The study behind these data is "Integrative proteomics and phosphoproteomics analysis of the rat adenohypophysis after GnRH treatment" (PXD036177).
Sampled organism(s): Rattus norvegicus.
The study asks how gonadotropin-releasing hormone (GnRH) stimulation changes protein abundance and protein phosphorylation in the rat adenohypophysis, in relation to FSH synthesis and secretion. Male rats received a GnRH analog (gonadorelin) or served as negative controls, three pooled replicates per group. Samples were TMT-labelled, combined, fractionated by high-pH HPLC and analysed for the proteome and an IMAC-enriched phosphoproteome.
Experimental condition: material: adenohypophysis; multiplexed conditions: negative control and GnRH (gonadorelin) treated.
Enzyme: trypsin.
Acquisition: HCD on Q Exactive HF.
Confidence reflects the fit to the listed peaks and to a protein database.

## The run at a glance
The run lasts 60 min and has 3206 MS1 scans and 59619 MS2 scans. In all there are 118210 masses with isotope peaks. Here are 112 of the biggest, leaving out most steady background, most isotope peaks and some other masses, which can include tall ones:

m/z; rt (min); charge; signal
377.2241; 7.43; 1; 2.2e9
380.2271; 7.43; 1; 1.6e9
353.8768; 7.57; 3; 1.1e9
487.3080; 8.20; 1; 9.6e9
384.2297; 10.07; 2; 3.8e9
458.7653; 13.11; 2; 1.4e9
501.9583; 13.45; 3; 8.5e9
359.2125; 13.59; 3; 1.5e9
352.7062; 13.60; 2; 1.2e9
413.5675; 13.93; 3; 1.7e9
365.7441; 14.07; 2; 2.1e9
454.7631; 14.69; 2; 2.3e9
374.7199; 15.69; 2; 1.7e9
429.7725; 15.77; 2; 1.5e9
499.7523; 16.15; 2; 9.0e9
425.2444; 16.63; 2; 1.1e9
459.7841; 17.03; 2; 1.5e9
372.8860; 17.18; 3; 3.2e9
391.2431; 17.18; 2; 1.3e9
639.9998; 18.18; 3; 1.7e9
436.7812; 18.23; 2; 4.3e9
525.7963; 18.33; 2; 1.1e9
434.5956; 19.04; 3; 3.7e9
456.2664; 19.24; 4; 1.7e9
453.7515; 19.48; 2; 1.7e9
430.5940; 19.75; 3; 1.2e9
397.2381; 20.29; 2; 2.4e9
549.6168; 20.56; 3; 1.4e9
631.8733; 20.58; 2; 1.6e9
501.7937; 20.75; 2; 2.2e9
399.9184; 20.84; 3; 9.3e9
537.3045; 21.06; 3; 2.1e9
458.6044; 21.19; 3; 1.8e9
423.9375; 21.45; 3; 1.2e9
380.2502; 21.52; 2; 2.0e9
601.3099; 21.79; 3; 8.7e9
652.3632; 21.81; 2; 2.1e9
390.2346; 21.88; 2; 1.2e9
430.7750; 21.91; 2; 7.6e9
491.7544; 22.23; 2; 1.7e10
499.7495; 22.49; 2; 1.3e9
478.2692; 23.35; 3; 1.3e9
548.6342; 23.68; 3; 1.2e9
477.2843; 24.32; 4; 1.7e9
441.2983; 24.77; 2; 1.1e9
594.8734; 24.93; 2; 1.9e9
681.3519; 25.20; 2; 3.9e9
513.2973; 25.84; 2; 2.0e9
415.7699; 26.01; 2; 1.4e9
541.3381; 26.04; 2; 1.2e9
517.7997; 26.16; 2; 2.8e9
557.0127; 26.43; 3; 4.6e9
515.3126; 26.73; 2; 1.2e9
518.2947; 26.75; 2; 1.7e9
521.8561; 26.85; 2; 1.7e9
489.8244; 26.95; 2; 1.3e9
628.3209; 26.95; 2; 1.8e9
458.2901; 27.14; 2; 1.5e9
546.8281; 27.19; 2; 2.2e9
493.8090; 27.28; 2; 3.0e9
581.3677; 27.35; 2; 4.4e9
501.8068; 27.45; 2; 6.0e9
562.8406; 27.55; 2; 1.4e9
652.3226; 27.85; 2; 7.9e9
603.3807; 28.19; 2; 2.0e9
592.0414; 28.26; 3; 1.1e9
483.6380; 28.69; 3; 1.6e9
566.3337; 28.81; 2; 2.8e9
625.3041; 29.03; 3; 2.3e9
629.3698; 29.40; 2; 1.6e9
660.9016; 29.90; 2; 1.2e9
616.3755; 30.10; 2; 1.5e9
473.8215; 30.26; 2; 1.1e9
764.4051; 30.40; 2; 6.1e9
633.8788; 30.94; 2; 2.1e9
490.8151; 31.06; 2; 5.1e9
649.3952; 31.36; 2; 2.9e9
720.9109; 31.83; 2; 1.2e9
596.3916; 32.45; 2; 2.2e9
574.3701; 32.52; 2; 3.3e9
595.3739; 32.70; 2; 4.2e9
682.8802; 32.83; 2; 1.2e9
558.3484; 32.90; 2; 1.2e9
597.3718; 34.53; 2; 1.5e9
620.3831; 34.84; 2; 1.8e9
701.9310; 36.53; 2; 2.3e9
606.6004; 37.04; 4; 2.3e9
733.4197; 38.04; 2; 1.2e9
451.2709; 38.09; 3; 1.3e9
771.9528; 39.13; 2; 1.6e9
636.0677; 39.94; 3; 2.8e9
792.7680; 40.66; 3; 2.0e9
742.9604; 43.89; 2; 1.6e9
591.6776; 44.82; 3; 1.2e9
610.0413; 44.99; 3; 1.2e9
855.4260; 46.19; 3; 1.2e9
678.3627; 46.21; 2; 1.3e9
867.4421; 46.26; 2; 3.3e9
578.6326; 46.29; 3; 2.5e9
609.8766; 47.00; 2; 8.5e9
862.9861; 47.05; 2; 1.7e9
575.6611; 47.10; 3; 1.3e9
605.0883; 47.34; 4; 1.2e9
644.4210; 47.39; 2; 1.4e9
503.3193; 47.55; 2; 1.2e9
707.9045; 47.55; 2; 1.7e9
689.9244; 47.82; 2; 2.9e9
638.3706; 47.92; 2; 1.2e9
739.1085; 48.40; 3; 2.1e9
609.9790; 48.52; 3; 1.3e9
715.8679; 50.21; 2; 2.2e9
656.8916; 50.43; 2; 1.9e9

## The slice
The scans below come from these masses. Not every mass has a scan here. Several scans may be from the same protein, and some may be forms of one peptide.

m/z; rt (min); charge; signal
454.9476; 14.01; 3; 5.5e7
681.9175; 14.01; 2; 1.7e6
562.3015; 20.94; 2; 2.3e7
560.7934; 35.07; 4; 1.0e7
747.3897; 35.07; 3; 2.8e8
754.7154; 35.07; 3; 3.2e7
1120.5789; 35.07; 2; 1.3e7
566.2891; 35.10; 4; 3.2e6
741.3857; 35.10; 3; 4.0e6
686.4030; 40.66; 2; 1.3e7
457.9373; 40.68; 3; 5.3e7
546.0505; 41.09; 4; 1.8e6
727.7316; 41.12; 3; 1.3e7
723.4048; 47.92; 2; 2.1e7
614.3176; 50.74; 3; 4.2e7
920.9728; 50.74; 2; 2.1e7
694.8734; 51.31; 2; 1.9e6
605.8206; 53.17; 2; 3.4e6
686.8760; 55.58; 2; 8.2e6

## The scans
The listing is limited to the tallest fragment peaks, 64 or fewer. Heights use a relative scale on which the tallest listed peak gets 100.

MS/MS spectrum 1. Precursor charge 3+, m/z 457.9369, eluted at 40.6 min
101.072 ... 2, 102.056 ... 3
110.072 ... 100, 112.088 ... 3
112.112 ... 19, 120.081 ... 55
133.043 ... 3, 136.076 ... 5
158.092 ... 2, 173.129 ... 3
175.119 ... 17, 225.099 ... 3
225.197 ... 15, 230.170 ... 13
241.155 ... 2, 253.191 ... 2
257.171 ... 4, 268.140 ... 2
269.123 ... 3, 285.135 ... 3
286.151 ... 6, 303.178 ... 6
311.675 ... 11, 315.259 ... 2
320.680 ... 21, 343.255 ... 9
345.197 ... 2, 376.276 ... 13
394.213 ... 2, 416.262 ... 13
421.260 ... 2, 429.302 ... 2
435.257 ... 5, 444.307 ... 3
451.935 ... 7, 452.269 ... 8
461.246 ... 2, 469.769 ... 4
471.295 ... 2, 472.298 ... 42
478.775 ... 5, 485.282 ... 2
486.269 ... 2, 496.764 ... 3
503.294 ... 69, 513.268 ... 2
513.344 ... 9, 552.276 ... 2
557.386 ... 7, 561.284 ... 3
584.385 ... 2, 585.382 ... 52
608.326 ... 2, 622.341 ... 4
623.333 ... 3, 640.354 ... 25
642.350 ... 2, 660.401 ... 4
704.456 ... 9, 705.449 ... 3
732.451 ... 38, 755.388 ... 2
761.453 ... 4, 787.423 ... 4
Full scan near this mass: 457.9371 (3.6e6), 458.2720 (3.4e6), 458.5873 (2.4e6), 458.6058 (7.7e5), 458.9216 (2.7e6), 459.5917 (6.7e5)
Interpretation: (tmt)-LELFHSIQR (prob. 99%)
Marked peaks:
101.072: immonium Q
102.056: immonium E
110.072: immonium H
112.088: immonium R-NH3
120.081: immonium F
158.092: y1-NH3
175.119: y1
225.099: internal HS
230.170: tag ion
285.135: internal FH
286.151: y2-NH3
303.178: y2
311.675: y5-H2O++
315.259: a1
320.680: y5++
343.255: b1
394.213: y6++
416.262: y3
435.257: b5++
444.307: a2
451.935: parent-H2O+++
452.269: parent-H2O+++ isotope
469.769: b6-H2O++
472.298: b2
478.775: b6++
485.282: y4-H2O
486.269: y4-NH3
503.294: y4
557.386: a3
585.382: b3
622.341: y5-H2O
623.333: y5-NH3
640.354: y5
704.456: a4
732.451: b4
787.423: y6

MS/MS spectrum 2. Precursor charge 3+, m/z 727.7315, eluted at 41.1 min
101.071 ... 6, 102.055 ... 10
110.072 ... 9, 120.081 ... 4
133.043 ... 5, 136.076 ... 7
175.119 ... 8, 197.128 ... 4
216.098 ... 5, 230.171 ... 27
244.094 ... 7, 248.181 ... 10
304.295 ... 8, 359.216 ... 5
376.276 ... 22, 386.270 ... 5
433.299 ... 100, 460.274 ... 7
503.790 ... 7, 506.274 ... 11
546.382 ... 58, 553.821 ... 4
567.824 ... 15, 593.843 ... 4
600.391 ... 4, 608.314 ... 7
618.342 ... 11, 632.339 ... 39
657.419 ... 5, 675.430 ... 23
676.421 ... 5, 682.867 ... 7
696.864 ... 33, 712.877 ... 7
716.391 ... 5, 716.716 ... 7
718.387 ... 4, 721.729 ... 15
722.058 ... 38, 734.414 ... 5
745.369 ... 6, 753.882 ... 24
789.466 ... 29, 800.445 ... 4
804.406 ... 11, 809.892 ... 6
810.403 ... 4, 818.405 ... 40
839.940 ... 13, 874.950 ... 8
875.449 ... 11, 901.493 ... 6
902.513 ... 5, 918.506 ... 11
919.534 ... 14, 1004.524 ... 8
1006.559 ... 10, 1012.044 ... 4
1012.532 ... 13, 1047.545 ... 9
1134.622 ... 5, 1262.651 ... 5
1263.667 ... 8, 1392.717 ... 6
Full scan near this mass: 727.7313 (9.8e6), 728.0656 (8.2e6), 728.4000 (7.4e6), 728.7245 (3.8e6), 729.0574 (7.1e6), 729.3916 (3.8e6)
Interpretation: (tmt)-RIC(cam)FLSQEENELGK(tmt) (prob. 99%)
Marked peaks:
101.071: immonium Q
102.055: immonium E
120.081: immonium F
133.043: immonium C(cam)
216.098: internal SQ
230.171: tag ion
244.094: internal EN
376.276: y1
386.270: b1
433.299: y2
460.274: b5++
503.790: b6++
546.382: y3
567.824: b7++
632.339: b8++
657.419: y4-H2O
675.430: y4
696.864: b9++
721.729: parent-H2O+++
722.058: parent-NH3+++
745.369: b10-NH3++
753.882: b10++
789.466: y5
809.892: b11-NH3++
818.405: b11++
874.950: b12++
875.449: b12++ isotope
901.493: y6-NH3
902.513: b5-NH3
918.506: y6
919.534: b5
1006.559: b6
1047.545: y7
1134.622: b7
1262.651: y9
1263.667: b8
1392.717: b9

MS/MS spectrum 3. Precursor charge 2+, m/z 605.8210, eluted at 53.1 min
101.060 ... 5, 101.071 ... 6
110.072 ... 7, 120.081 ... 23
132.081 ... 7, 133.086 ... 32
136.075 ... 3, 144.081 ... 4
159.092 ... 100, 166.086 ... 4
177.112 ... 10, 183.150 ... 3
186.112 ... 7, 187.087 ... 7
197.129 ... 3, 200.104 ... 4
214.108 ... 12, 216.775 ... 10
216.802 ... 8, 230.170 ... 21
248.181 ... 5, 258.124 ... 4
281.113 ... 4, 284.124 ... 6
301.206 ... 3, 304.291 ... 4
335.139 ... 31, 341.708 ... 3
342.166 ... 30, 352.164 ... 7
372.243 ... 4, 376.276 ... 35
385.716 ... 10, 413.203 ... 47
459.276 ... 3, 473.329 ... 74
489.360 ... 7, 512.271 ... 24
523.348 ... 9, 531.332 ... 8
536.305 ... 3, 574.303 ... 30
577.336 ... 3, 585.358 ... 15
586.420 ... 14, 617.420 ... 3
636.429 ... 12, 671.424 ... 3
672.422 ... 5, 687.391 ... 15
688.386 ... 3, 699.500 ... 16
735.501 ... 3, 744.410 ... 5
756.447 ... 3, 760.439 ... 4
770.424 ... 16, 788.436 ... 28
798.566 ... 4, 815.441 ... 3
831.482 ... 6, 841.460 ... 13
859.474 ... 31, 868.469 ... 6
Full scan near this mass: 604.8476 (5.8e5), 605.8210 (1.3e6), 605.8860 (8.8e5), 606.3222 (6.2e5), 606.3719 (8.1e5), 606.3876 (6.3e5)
Interpretation: (tmt)-AASDLTAWF (prob. 99%)
Marked peaks:
120.081: immonium F
159.092: immonium W
166.086: y1
230.170: tag ion
301.206: b1
352.164: y2
372.243: b2
459.276: b3
574.303: b4
687.391: b5
760.439: a6
770.424: b6-H2O
788.436: b6
841.460: b7-H2O
859.474: b7

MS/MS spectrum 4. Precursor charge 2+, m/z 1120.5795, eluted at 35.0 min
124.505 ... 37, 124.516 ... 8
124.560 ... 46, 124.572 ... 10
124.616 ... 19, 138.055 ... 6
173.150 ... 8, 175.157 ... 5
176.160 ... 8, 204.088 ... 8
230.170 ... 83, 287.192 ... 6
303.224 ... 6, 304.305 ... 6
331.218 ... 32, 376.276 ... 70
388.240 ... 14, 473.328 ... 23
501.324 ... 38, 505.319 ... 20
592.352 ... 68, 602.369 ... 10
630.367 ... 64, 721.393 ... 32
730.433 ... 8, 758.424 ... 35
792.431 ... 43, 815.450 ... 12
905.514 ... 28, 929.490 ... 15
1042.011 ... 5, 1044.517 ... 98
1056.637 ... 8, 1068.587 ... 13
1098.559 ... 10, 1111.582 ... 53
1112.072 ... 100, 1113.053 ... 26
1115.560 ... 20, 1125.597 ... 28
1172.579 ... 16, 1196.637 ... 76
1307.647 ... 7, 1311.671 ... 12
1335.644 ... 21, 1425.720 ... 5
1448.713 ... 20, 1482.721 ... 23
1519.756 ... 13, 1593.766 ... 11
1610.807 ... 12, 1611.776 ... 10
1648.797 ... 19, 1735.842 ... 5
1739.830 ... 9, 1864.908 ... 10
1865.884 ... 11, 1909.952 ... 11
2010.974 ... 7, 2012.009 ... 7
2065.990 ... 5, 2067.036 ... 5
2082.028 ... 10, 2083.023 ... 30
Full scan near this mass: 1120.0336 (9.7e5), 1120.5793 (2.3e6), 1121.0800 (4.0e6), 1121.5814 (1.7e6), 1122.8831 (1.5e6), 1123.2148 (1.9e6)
Interpretation: (tmt)-TGLEQGNDAGYLAESEK(tmt) (prob. 99%)
Marked peaks:
230.170: tag ion
303.224: a1
331.218: b1
376.276: y1
388.240: b2
473.328: a3
501.324: b3
505.319: y2
592.352: y3
602.369: a4
630.367: b4
721.393: y4
730.433: a5
758.424: b5
792.431: y5
815.450: b6
905.514: y6
929.490: b7
1044.517: b8
1068.587: y7
1111.582: parent-H2O++
1112.072: parent-NH3++
1115.560: b9
1125.597: y8
1172.579: b10
1196.637: y9
1307.647: a11
1311.671: y10
1335.644: b11
1425.720: y11
1448.713: b12
1482.721: y12
1519.756: b13
1593.766: y13-NH3
1610.807: y13
1648.797: b14
1735.842: b15
1739.830: y14
1864.908: b16
1909.952: y16

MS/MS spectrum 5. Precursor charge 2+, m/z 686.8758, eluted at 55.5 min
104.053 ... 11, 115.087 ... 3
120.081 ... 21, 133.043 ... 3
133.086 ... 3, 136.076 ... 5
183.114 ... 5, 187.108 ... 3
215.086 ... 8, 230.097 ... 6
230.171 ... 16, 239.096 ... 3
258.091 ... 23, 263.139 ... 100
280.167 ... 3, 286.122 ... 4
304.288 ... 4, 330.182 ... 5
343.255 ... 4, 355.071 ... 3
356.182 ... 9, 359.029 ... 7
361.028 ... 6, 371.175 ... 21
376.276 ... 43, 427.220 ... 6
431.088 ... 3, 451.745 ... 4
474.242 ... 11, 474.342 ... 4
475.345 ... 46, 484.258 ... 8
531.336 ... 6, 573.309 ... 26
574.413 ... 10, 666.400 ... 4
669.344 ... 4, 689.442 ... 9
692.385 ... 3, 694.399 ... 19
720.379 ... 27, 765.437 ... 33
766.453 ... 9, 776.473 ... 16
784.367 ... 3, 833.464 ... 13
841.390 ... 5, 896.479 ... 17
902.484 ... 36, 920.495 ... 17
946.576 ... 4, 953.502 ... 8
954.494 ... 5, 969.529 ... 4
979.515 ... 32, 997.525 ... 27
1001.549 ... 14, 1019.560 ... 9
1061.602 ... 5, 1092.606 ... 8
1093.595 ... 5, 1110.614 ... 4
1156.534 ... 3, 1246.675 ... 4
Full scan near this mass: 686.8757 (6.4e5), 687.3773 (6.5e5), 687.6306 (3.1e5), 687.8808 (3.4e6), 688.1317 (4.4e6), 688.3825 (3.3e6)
Interpretation: (tmt)-LTSYAMTIPF (prob. 99%)
Marked peaks:
104.053: immonium M
120.081: immonium F
136.076: immonium Y
230.171: tag ion
263.139: y2
343.255: b1
531.336: b3
666.400: a4
694.399: b4
765.437: b5
896.479: b6
969.529: a7
979.515: b7-H2O
997.525: b7
1092.606: b8-H2O
1110.614: b8

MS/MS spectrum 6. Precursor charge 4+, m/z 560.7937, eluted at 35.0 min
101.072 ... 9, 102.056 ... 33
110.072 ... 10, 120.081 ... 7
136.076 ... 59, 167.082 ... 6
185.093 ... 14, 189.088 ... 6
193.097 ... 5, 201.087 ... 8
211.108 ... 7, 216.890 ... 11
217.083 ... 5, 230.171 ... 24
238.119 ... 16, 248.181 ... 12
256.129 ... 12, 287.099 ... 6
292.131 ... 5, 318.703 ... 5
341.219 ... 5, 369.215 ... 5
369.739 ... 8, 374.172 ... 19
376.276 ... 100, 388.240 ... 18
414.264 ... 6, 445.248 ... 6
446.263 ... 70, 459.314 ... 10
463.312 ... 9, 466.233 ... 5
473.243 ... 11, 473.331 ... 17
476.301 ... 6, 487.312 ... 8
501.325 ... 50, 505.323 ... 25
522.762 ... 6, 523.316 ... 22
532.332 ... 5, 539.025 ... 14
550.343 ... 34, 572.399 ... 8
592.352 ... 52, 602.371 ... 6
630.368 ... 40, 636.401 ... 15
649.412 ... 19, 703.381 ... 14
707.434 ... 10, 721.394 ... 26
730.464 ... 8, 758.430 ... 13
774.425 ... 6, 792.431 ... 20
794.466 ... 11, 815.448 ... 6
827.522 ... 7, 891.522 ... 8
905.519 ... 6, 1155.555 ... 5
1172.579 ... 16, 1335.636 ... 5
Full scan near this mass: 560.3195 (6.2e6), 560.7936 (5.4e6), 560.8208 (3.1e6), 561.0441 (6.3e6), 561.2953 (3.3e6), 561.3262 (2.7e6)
Same neutral mass as scan 4, at another charge and at about the same time. Shared peaks include that scan's b10, b11, y1, y2, y3, y4, y5 and y6.
Interpretation: (tmt)-TGLEQGNDAGYLAESEK(tmt) (prob. 99%)
Marked peaks:
101.072: immonium Q
102.056: immonium E
136.076: immonium Y
189.088: internal ES-CO
201.087: internal AE
217.083: internal ES
230.171: tag ion
287.099: internal GND
292.131: internal AGY
376.276: y1
388.240: b2
473.331: a3
487.312: y2-H2O
501.325: b3
505.323: y2
592.352: y3
602.371: a4
630.368: b4
703.381: y4-H2O
721.394: y4
758.430: b5
774.425: y5-H2O
792.431: y5
815.448: b6
905.519: y6
1155.555: b10-NH3
1172.579: b10
1335.636: b11

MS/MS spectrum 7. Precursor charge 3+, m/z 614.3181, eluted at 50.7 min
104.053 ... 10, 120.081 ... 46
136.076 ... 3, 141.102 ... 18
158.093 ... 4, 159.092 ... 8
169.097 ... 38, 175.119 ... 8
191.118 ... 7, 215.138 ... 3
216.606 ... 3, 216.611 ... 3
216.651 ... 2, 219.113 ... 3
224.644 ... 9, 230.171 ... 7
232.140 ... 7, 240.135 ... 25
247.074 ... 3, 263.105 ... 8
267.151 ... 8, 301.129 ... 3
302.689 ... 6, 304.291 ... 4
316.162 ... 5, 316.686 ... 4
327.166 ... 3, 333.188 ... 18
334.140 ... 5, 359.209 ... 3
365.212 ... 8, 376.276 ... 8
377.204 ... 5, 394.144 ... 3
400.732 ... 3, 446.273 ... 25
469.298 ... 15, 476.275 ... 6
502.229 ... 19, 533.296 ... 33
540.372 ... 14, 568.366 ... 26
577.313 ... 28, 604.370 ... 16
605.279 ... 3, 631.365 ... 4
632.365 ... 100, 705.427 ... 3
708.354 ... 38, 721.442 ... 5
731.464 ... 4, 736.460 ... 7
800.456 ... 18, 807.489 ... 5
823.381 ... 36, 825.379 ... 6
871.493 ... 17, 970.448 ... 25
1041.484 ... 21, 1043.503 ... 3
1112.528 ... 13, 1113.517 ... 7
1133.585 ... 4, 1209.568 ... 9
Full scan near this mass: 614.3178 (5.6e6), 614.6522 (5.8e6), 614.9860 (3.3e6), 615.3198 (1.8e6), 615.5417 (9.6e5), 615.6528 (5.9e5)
Interpretation: (tmt)-M(ox)VGVPAAFDMMLTGR (prob. 99%)
Marked peaks:
104.053: immonium M
120.081: immonium F
141.102: internal PA-CO
158.093: y1-NH3
169.097: internal PA
175.119: y1
191.118: internal AF-CO
215.138: internal LT
219.113: internal AF
230.171: tag ion
232.140: y2
240.135: internal PAA
247.074: internal DM
316.162: y3-NH3
333.188: y3
334.140: internal AFD
377.204: b1
394.144: internal FDM
446.273: y4
469.298: b3-CH4SO
476.275: b2
502.229: internal PAAFD
533.296: b3
568.366: b4-CH4SO
577.313: y5
604.370: a4
632.365: b4
708.354: y6
736.460: b6-CH4SO
800.456: b6
807.489: b7-CH4SO
823.381: y7
871.493: b7
970.448: y8
1041.484: y9
1112.528: y10
1133.585: b9
1209.568: y11

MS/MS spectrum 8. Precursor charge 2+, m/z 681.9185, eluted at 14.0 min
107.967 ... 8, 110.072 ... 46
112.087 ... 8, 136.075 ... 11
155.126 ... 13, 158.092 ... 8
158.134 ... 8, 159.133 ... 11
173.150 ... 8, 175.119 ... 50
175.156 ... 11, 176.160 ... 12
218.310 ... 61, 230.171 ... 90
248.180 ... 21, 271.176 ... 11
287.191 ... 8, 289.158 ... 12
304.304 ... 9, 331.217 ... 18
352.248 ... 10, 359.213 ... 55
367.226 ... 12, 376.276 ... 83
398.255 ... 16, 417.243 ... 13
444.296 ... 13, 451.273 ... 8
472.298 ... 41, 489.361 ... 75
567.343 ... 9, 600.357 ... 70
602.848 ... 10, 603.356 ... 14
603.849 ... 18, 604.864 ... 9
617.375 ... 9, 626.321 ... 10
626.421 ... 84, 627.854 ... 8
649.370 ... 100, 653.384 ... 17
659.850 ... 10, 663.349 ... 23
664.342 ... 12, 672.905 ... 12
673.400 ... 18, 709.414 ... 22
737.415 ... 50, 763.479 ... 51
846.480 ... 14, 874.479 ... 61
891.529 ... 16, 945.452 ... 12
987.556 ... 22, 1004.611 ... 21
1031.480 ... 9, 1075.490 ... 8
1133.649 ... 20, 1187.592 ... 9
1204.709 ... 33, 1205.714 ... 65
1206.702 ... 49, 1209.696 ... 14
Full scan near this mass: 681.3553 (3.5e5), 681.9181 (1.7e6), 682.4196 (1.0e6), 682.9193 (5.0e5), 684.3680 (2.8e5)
Interpretation: (tmt)-EIQHHLK(tmt) (prob. 90%); alternatively (tmt)-ELQHHLK(tmt) (prob. 5%)
Marked peaks for the first candidate:
110.072: immonium H
230.171: tag ion
331.217: a1
359.213: b1
376.276: y1
472.298: b2
489.361: y2
600.357: b3
626.421: y3
673.400: parent-NH3++
737.415: b4
763.479: y4
846.480: a5
874.479: b5
987.556: b6

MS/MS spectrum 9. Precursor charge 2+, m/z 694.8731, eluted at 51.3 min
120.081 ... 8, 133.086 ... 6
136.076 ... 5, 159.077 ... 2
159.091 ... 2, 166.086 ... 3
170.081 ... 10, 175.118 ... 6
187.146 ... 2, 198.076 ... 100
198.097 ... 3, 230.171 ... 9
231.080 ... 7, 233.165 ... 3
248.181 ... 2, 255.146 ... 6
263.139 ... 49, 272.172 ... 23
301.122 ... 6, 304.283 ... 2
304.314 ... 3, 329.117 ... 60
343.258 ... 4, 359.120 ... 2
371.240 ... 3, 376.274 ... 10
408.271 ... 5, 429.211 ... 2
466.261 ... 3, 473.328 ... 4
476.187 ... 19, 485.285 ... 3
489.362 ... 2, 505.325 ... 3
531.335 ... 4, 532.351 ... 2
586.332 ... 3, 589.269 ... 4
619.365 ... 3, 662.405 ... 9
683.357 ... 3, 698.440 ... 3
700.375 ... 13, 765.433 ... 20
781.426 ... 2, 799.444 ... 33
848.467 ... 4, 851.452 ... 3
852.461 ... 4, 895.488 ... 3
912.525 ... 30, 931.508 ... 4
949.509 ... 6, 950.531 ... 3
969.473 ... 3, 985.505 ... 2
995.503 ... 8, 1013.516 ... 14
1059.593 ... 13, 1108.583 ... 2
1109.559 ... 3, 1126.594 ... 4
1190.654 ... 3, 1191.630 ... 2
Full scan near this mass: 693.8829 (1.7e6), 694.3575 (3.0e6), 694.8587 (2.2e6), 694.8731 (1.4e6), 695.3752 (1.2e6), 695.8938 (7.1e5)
Relative to scan 5, the neutral mass is about 15.99 Da heavier. Recurring here: scan 5's b1, b3, b5 and y2. Shifted by that mass: scan 5's b7 to 1013.516, b8 to 1126.594.
Interpretation: (tmt)-LTSYAM(ox)TIPF (prob. 99%)
Marked peaks:
120.081: immonium F
136.076: immonium Y
166.086: y1
230.171: tag ion
263.139: y2
343.258: b1
531.335: b3
765.433: b5
848.467: b6-CH4SO
995.503: b7-H2O
1013.516: b7
1108.583: b8-H2O
1126.594: b8

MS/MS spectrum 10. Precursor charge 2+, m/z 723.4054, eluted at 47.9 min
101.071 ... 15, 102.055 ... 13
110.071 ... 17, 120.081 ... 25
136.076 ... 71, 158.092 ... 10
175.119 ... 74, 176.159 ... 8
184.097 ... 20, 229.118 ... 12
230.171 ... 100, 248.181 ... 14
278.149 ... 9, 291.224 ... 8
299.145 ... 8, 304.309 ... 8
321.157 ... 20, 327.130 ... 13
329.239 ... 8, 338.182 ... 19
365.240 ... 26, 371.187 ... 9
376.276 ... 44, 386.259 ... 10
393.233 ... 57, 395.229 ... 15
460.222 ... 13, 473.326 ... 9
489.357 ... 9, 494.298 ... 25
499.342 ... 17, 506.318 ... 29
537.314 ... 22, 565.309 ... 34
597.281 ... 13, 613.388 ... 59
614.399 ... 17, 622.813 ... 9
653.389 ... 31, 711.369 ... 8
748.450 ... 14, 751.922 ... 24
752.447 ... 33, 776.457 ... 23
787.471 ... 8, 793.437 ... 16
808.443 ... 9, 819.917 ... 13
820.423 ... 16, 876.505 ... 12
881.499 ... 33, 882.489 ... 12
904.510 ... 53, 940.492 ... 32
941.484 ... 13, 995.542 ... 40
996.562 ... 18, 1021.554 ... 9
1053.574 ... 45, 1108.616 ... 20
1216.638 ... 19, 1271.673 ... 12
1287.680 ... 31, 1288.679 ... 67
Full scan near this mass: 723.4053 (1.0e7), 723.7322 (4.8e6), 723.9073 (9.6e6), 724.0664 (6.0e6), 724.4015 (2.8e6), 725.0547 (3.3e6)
Interpretation: (tmt)-YIFVENLYR (prob. 99%)
Marked peaks:
102.055: immonium E
120.081: immonium F
136.076: immonium Y
158.092: y1-NH3
175.119: y1
229.118: internal VE
230.171: tag ion
321.157: y2-NH3
338.182: y2
365.240: a1
393.233: b1
506.318: b2
565.309: y4
653.389: b3
752.447: b4
881.499: b5
940.492: y7
995.542: b6
1053.574: y8
1108.616: b7

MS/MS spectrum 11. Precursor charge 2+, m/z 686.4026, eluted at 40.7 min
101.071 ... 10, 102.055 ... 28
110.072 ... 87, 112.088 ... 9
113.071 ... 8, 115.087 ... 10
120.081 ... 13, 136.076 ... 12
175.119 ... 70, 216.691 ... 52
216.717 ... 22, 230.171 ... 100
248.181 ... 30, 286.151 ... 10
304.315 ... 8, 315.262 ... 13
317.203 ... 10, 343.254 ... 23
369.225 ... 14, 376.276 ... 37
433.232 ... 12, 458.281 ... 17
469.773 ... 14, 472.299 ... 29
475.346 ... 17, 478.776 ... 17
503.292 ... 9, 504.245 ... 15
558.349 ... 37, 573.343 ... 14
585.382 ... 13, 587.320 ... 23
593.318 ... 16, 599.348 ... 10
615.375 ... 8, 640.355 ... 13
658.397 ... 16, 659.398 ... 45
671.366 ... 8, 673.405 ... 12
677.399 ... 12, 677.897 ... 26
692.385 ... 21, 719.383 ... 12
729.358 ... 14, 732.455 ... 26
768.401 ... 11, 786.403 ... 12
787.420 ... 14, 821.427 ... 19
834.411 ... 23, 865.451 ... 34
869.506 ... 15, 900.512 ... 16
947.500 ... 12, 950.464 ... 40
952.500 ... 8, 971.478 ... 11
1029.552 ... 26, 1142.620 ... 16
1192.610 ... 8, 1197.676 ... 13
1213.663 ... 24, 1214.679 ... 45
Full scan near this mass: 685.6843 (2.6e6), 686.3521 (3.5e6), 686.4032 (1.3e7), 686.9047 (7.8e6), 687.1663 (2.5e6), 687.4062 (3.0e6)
Same neutral mass as scan 1, at another charge and at about the same time. The peaks in common include scan 1's b2, b3, b4, b6++, y1, y4, y5 and y6.
Interpretation: (tmt)-LELFHSIQR (prob. 99%)
Marked peaks:
101.071: immonium Q
102.055: immonium E
110.072: immonium H
112.088: immonium R-NH3
120.081: immonium F
175.119: y1
230.171: tag ion
286.151: y2-NH3
315.262: a1
343.254: b1
469.773: b6-H2O++
472.299: b2
478.776: b6++
503.292: y4
585.382: b3
599.348: b8++
640.355: y5
677.399: parent-H2O++
677.897: parent-NH3++
732.455: b4
787.420: y6
869.506: b5
900.512: y7
1029.552: y8
1197.676: b8
Probably mixed in: (tmt)-NC(cam)PQLEHLDLTGC(cam)LR [z=3] - b2 504.245, b4 729.358, y7 834.411, y8 947.500, b6 971.478

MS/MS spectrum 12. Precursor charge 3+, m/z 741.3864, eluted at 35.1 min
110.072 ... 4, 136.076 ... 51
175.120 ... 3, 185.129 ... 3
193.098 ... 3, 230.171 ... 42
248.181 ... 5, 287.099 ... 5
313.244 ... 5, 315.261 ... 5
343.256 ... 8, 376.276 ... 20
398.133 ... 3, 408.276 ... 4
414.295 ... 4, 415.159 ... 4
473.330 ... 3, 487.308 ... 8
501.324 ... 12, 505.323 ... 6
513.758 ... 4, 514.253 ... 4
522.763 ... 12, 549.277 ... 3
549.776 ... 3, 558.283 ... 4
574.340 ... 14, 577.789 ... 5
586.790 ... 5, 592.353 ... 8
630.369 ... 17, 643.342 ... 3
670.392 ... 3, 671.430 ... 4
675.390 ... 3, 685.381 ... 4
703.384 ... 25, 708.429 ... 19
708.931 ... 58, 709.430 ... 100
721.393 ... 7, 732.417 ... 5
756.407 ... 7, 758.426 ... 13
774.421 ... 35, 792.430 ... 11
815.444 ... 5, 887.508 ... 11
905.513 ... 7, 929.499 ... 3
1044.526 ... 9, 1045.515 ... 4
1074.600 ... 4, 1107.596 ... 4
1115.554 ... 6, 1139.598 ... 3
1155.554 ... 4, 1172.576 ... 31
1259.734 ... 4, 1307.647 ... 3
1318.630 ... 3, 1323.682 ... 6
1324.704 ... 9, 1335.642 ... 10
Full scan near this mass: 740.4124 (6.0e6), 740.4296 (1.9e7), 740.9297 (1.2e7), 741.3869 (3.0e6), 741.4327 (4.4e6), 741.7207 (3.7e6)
Interpretation: none found

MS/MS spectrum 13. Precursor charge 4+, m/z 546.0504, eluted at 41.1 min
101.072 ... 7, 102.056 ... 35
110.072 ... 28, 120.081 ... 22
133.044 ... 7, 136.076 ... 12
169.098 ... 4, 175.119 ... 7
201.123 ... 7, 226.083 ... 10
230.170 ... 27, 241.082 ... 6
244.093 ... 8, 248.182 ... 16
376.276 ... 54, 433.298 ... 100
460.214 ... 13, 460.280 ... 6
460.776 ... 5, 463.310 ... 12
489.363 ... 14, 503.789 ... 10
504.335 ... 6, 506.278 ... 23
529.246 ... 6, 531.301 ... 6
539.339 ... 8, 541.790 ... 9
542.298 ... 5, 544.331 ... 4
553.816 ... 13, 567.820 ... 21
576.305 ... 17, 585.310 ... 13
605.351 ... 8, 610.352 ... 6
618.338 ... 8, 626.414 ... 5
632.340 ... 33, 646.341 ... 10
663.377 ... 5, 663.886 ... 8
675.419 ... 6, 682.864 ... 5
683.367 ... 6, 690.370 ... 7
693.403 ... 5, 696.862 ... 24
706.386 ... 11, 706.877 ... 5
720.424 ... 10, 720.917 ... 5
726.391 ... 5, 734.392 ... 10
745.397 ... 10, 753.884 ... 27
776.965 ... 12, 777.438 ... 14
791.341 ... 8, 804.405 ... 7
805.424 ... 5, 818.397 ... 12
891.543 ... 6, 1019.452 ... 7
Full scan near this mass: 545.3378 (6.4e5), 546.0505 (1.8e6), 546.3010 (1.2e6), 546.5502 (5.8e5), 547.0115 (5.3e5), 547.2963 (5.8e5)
The same neutral mass as scan 2, in a different charge state and at about the same time. The peaks in common include that scan's b7++, b8++, b9++, b10++, b11++, y1, y2 and y4.
Interpretation: (tmt)-RIC(cam)FLSQEENELGK(tmt) (prob. 99%)
Marked peaks:
101.072: immonium Q
102.056: immonium E
120.081: immonium F
133.044: immonium C(cam)
230.170: tag ion
376.276: y1
433.298: y2
503.789: b6++
541.790: parent-NH3++++
567.820: b7++
632.340: b8++
675.419: y4
696.862: b9++
753.884: b10++
818.397: b11++

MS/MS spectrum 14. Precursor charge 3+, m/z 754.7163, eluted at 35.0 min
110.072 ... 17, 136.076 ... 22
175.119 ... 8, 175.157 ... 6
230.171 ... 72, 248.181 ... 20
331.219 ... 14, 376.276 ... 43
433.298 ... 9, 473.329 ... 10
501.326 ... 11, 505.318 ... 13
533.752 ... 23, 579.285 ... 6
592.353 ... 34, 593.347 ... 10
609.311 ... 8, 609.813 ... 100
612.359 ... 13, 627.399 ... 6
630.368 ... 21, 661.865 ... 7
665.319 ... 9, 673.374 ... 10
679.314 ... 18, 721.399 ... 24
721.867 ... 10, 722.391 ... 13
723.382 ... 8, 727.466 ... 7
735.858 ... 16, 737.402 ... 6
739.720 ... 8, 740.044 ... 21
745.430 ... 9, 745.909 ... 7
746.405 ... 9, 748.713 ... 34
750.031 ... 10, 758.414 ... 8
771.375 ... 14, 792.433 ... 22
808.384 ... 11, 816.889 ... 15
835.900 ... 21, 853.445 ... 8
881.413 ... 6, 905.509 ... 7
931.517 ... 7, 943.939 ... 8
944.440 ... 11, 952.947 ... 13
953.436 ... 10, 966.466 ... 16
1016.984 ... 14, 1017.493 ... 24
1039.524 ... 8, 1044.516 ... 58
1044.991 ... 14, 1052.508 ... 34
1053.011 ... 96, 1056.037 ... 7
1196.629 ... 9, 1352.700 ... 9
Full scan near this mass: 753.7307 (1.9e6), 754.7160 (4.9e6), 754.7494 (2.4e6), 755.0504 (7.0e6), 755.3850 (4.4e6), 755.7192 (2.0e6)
Against scan 6, the neutral mass is about 21.98 Da heavier. Shared peaks include that scan's b3, b4, y1, y2, y3, y4, y5 and y6.
Interpretation: (tmt)-TGLEQGNDAGYLAESEK(tmt) and a sodium ion in place of a proton (+21.982 Da), position not fixed by the fragments (prob. 90%)
Marked peaks:
136.076: immonium Y
230.171: tag ion
331.219: b1
376.276: y1
473.329: a3
501.326: b3
505.318: y2
592.353: y3
612.359: b4-H2O
630.368: b4
721.399: y4
748.713: parent-H2O+++
792.433: y5
808.384: y13-NH3++
816.889: y13++
881.413: y14++
905.509: y6
966.466: y16++
1196.629: y9

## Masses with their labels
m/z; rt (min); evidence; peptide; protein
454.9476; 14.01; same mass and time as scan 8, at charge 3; (tmt)-EIQHHLK(tmt); Sh3gl2 (or a close relative)
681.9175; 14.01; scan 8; (tmt)-EIQHHLK(tmt); Sh3gl2 (or a close relative)
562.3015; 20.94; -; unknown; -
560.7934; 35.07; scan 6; (tmt)-TGLEQGNDAGYLAESEK(tmt); Hadha
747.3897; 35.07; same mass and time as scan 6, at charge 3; (tmt)-TGLEQGNDAGYLAESEK(tmt); Hadha
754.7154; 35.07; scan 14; (tmt)-TGLEQGNDAGYLAESEK(tmt) with a sodium ion in place of a proton (+21.982 Da); the site is not settled; Hadha
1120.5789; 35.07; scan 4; (tmt)-TGLEQGNDAGYLAESEK(tmt); Hadha
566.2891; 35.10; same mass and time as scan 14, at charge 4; (tmt)-TGLEQGNDAGYLAESEK(tmt), carrying a sodium ion in place of a proton (+21.982 Da) at an undetermined site; Hadha
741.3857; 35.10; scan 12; unknown; -
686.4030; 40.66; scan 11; (tmt)-LELFHSIQR; Ica1
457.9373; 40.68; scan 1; (tmt)-LELFHSIQR; Ica1
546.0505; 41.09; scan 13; (tmt)-RIC(cam)FLSQEENELGK(tmt); Ica1
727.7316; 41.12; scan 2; (tmt)-RIC(cam)FLSQEENELGK(tmt); Ica1
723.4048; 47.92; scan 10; (tmt)-YIFVENLYR; Tk2
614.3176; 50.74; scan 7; (tmt)-M(ox)VGVPAAFDMMLTGR; Hadha
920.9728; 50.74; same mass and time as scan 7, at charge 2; (tmt)-M(ox)VGVPAAFDMMLTGR; Hadha
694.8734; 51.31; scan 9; (tmt)-LTSYAM(ox)TIPF; Hadha
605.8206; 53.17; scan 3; (tmt)-AASDLTAWF; Ica1
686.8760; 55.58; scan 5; (tmt)-LTSYAMTIPF; Hadha

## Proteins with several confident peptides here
- Scans 1, 2, 3, 11 and 13: 3 peptides of Islet cell autoantigen 1 (Ica1, Q63054). These scans cover residues 59-67, 82-95 and 445-453 of its 480 residues.
- Scans 4, 5, 6, 7, 9 and 14: 3 peptides of Trifunctional enzyme subunit alpha, mitochondrial (Hadha, Q64428). These scans cover residues 191-205, 268-277 and 310-326 of its 763 residues.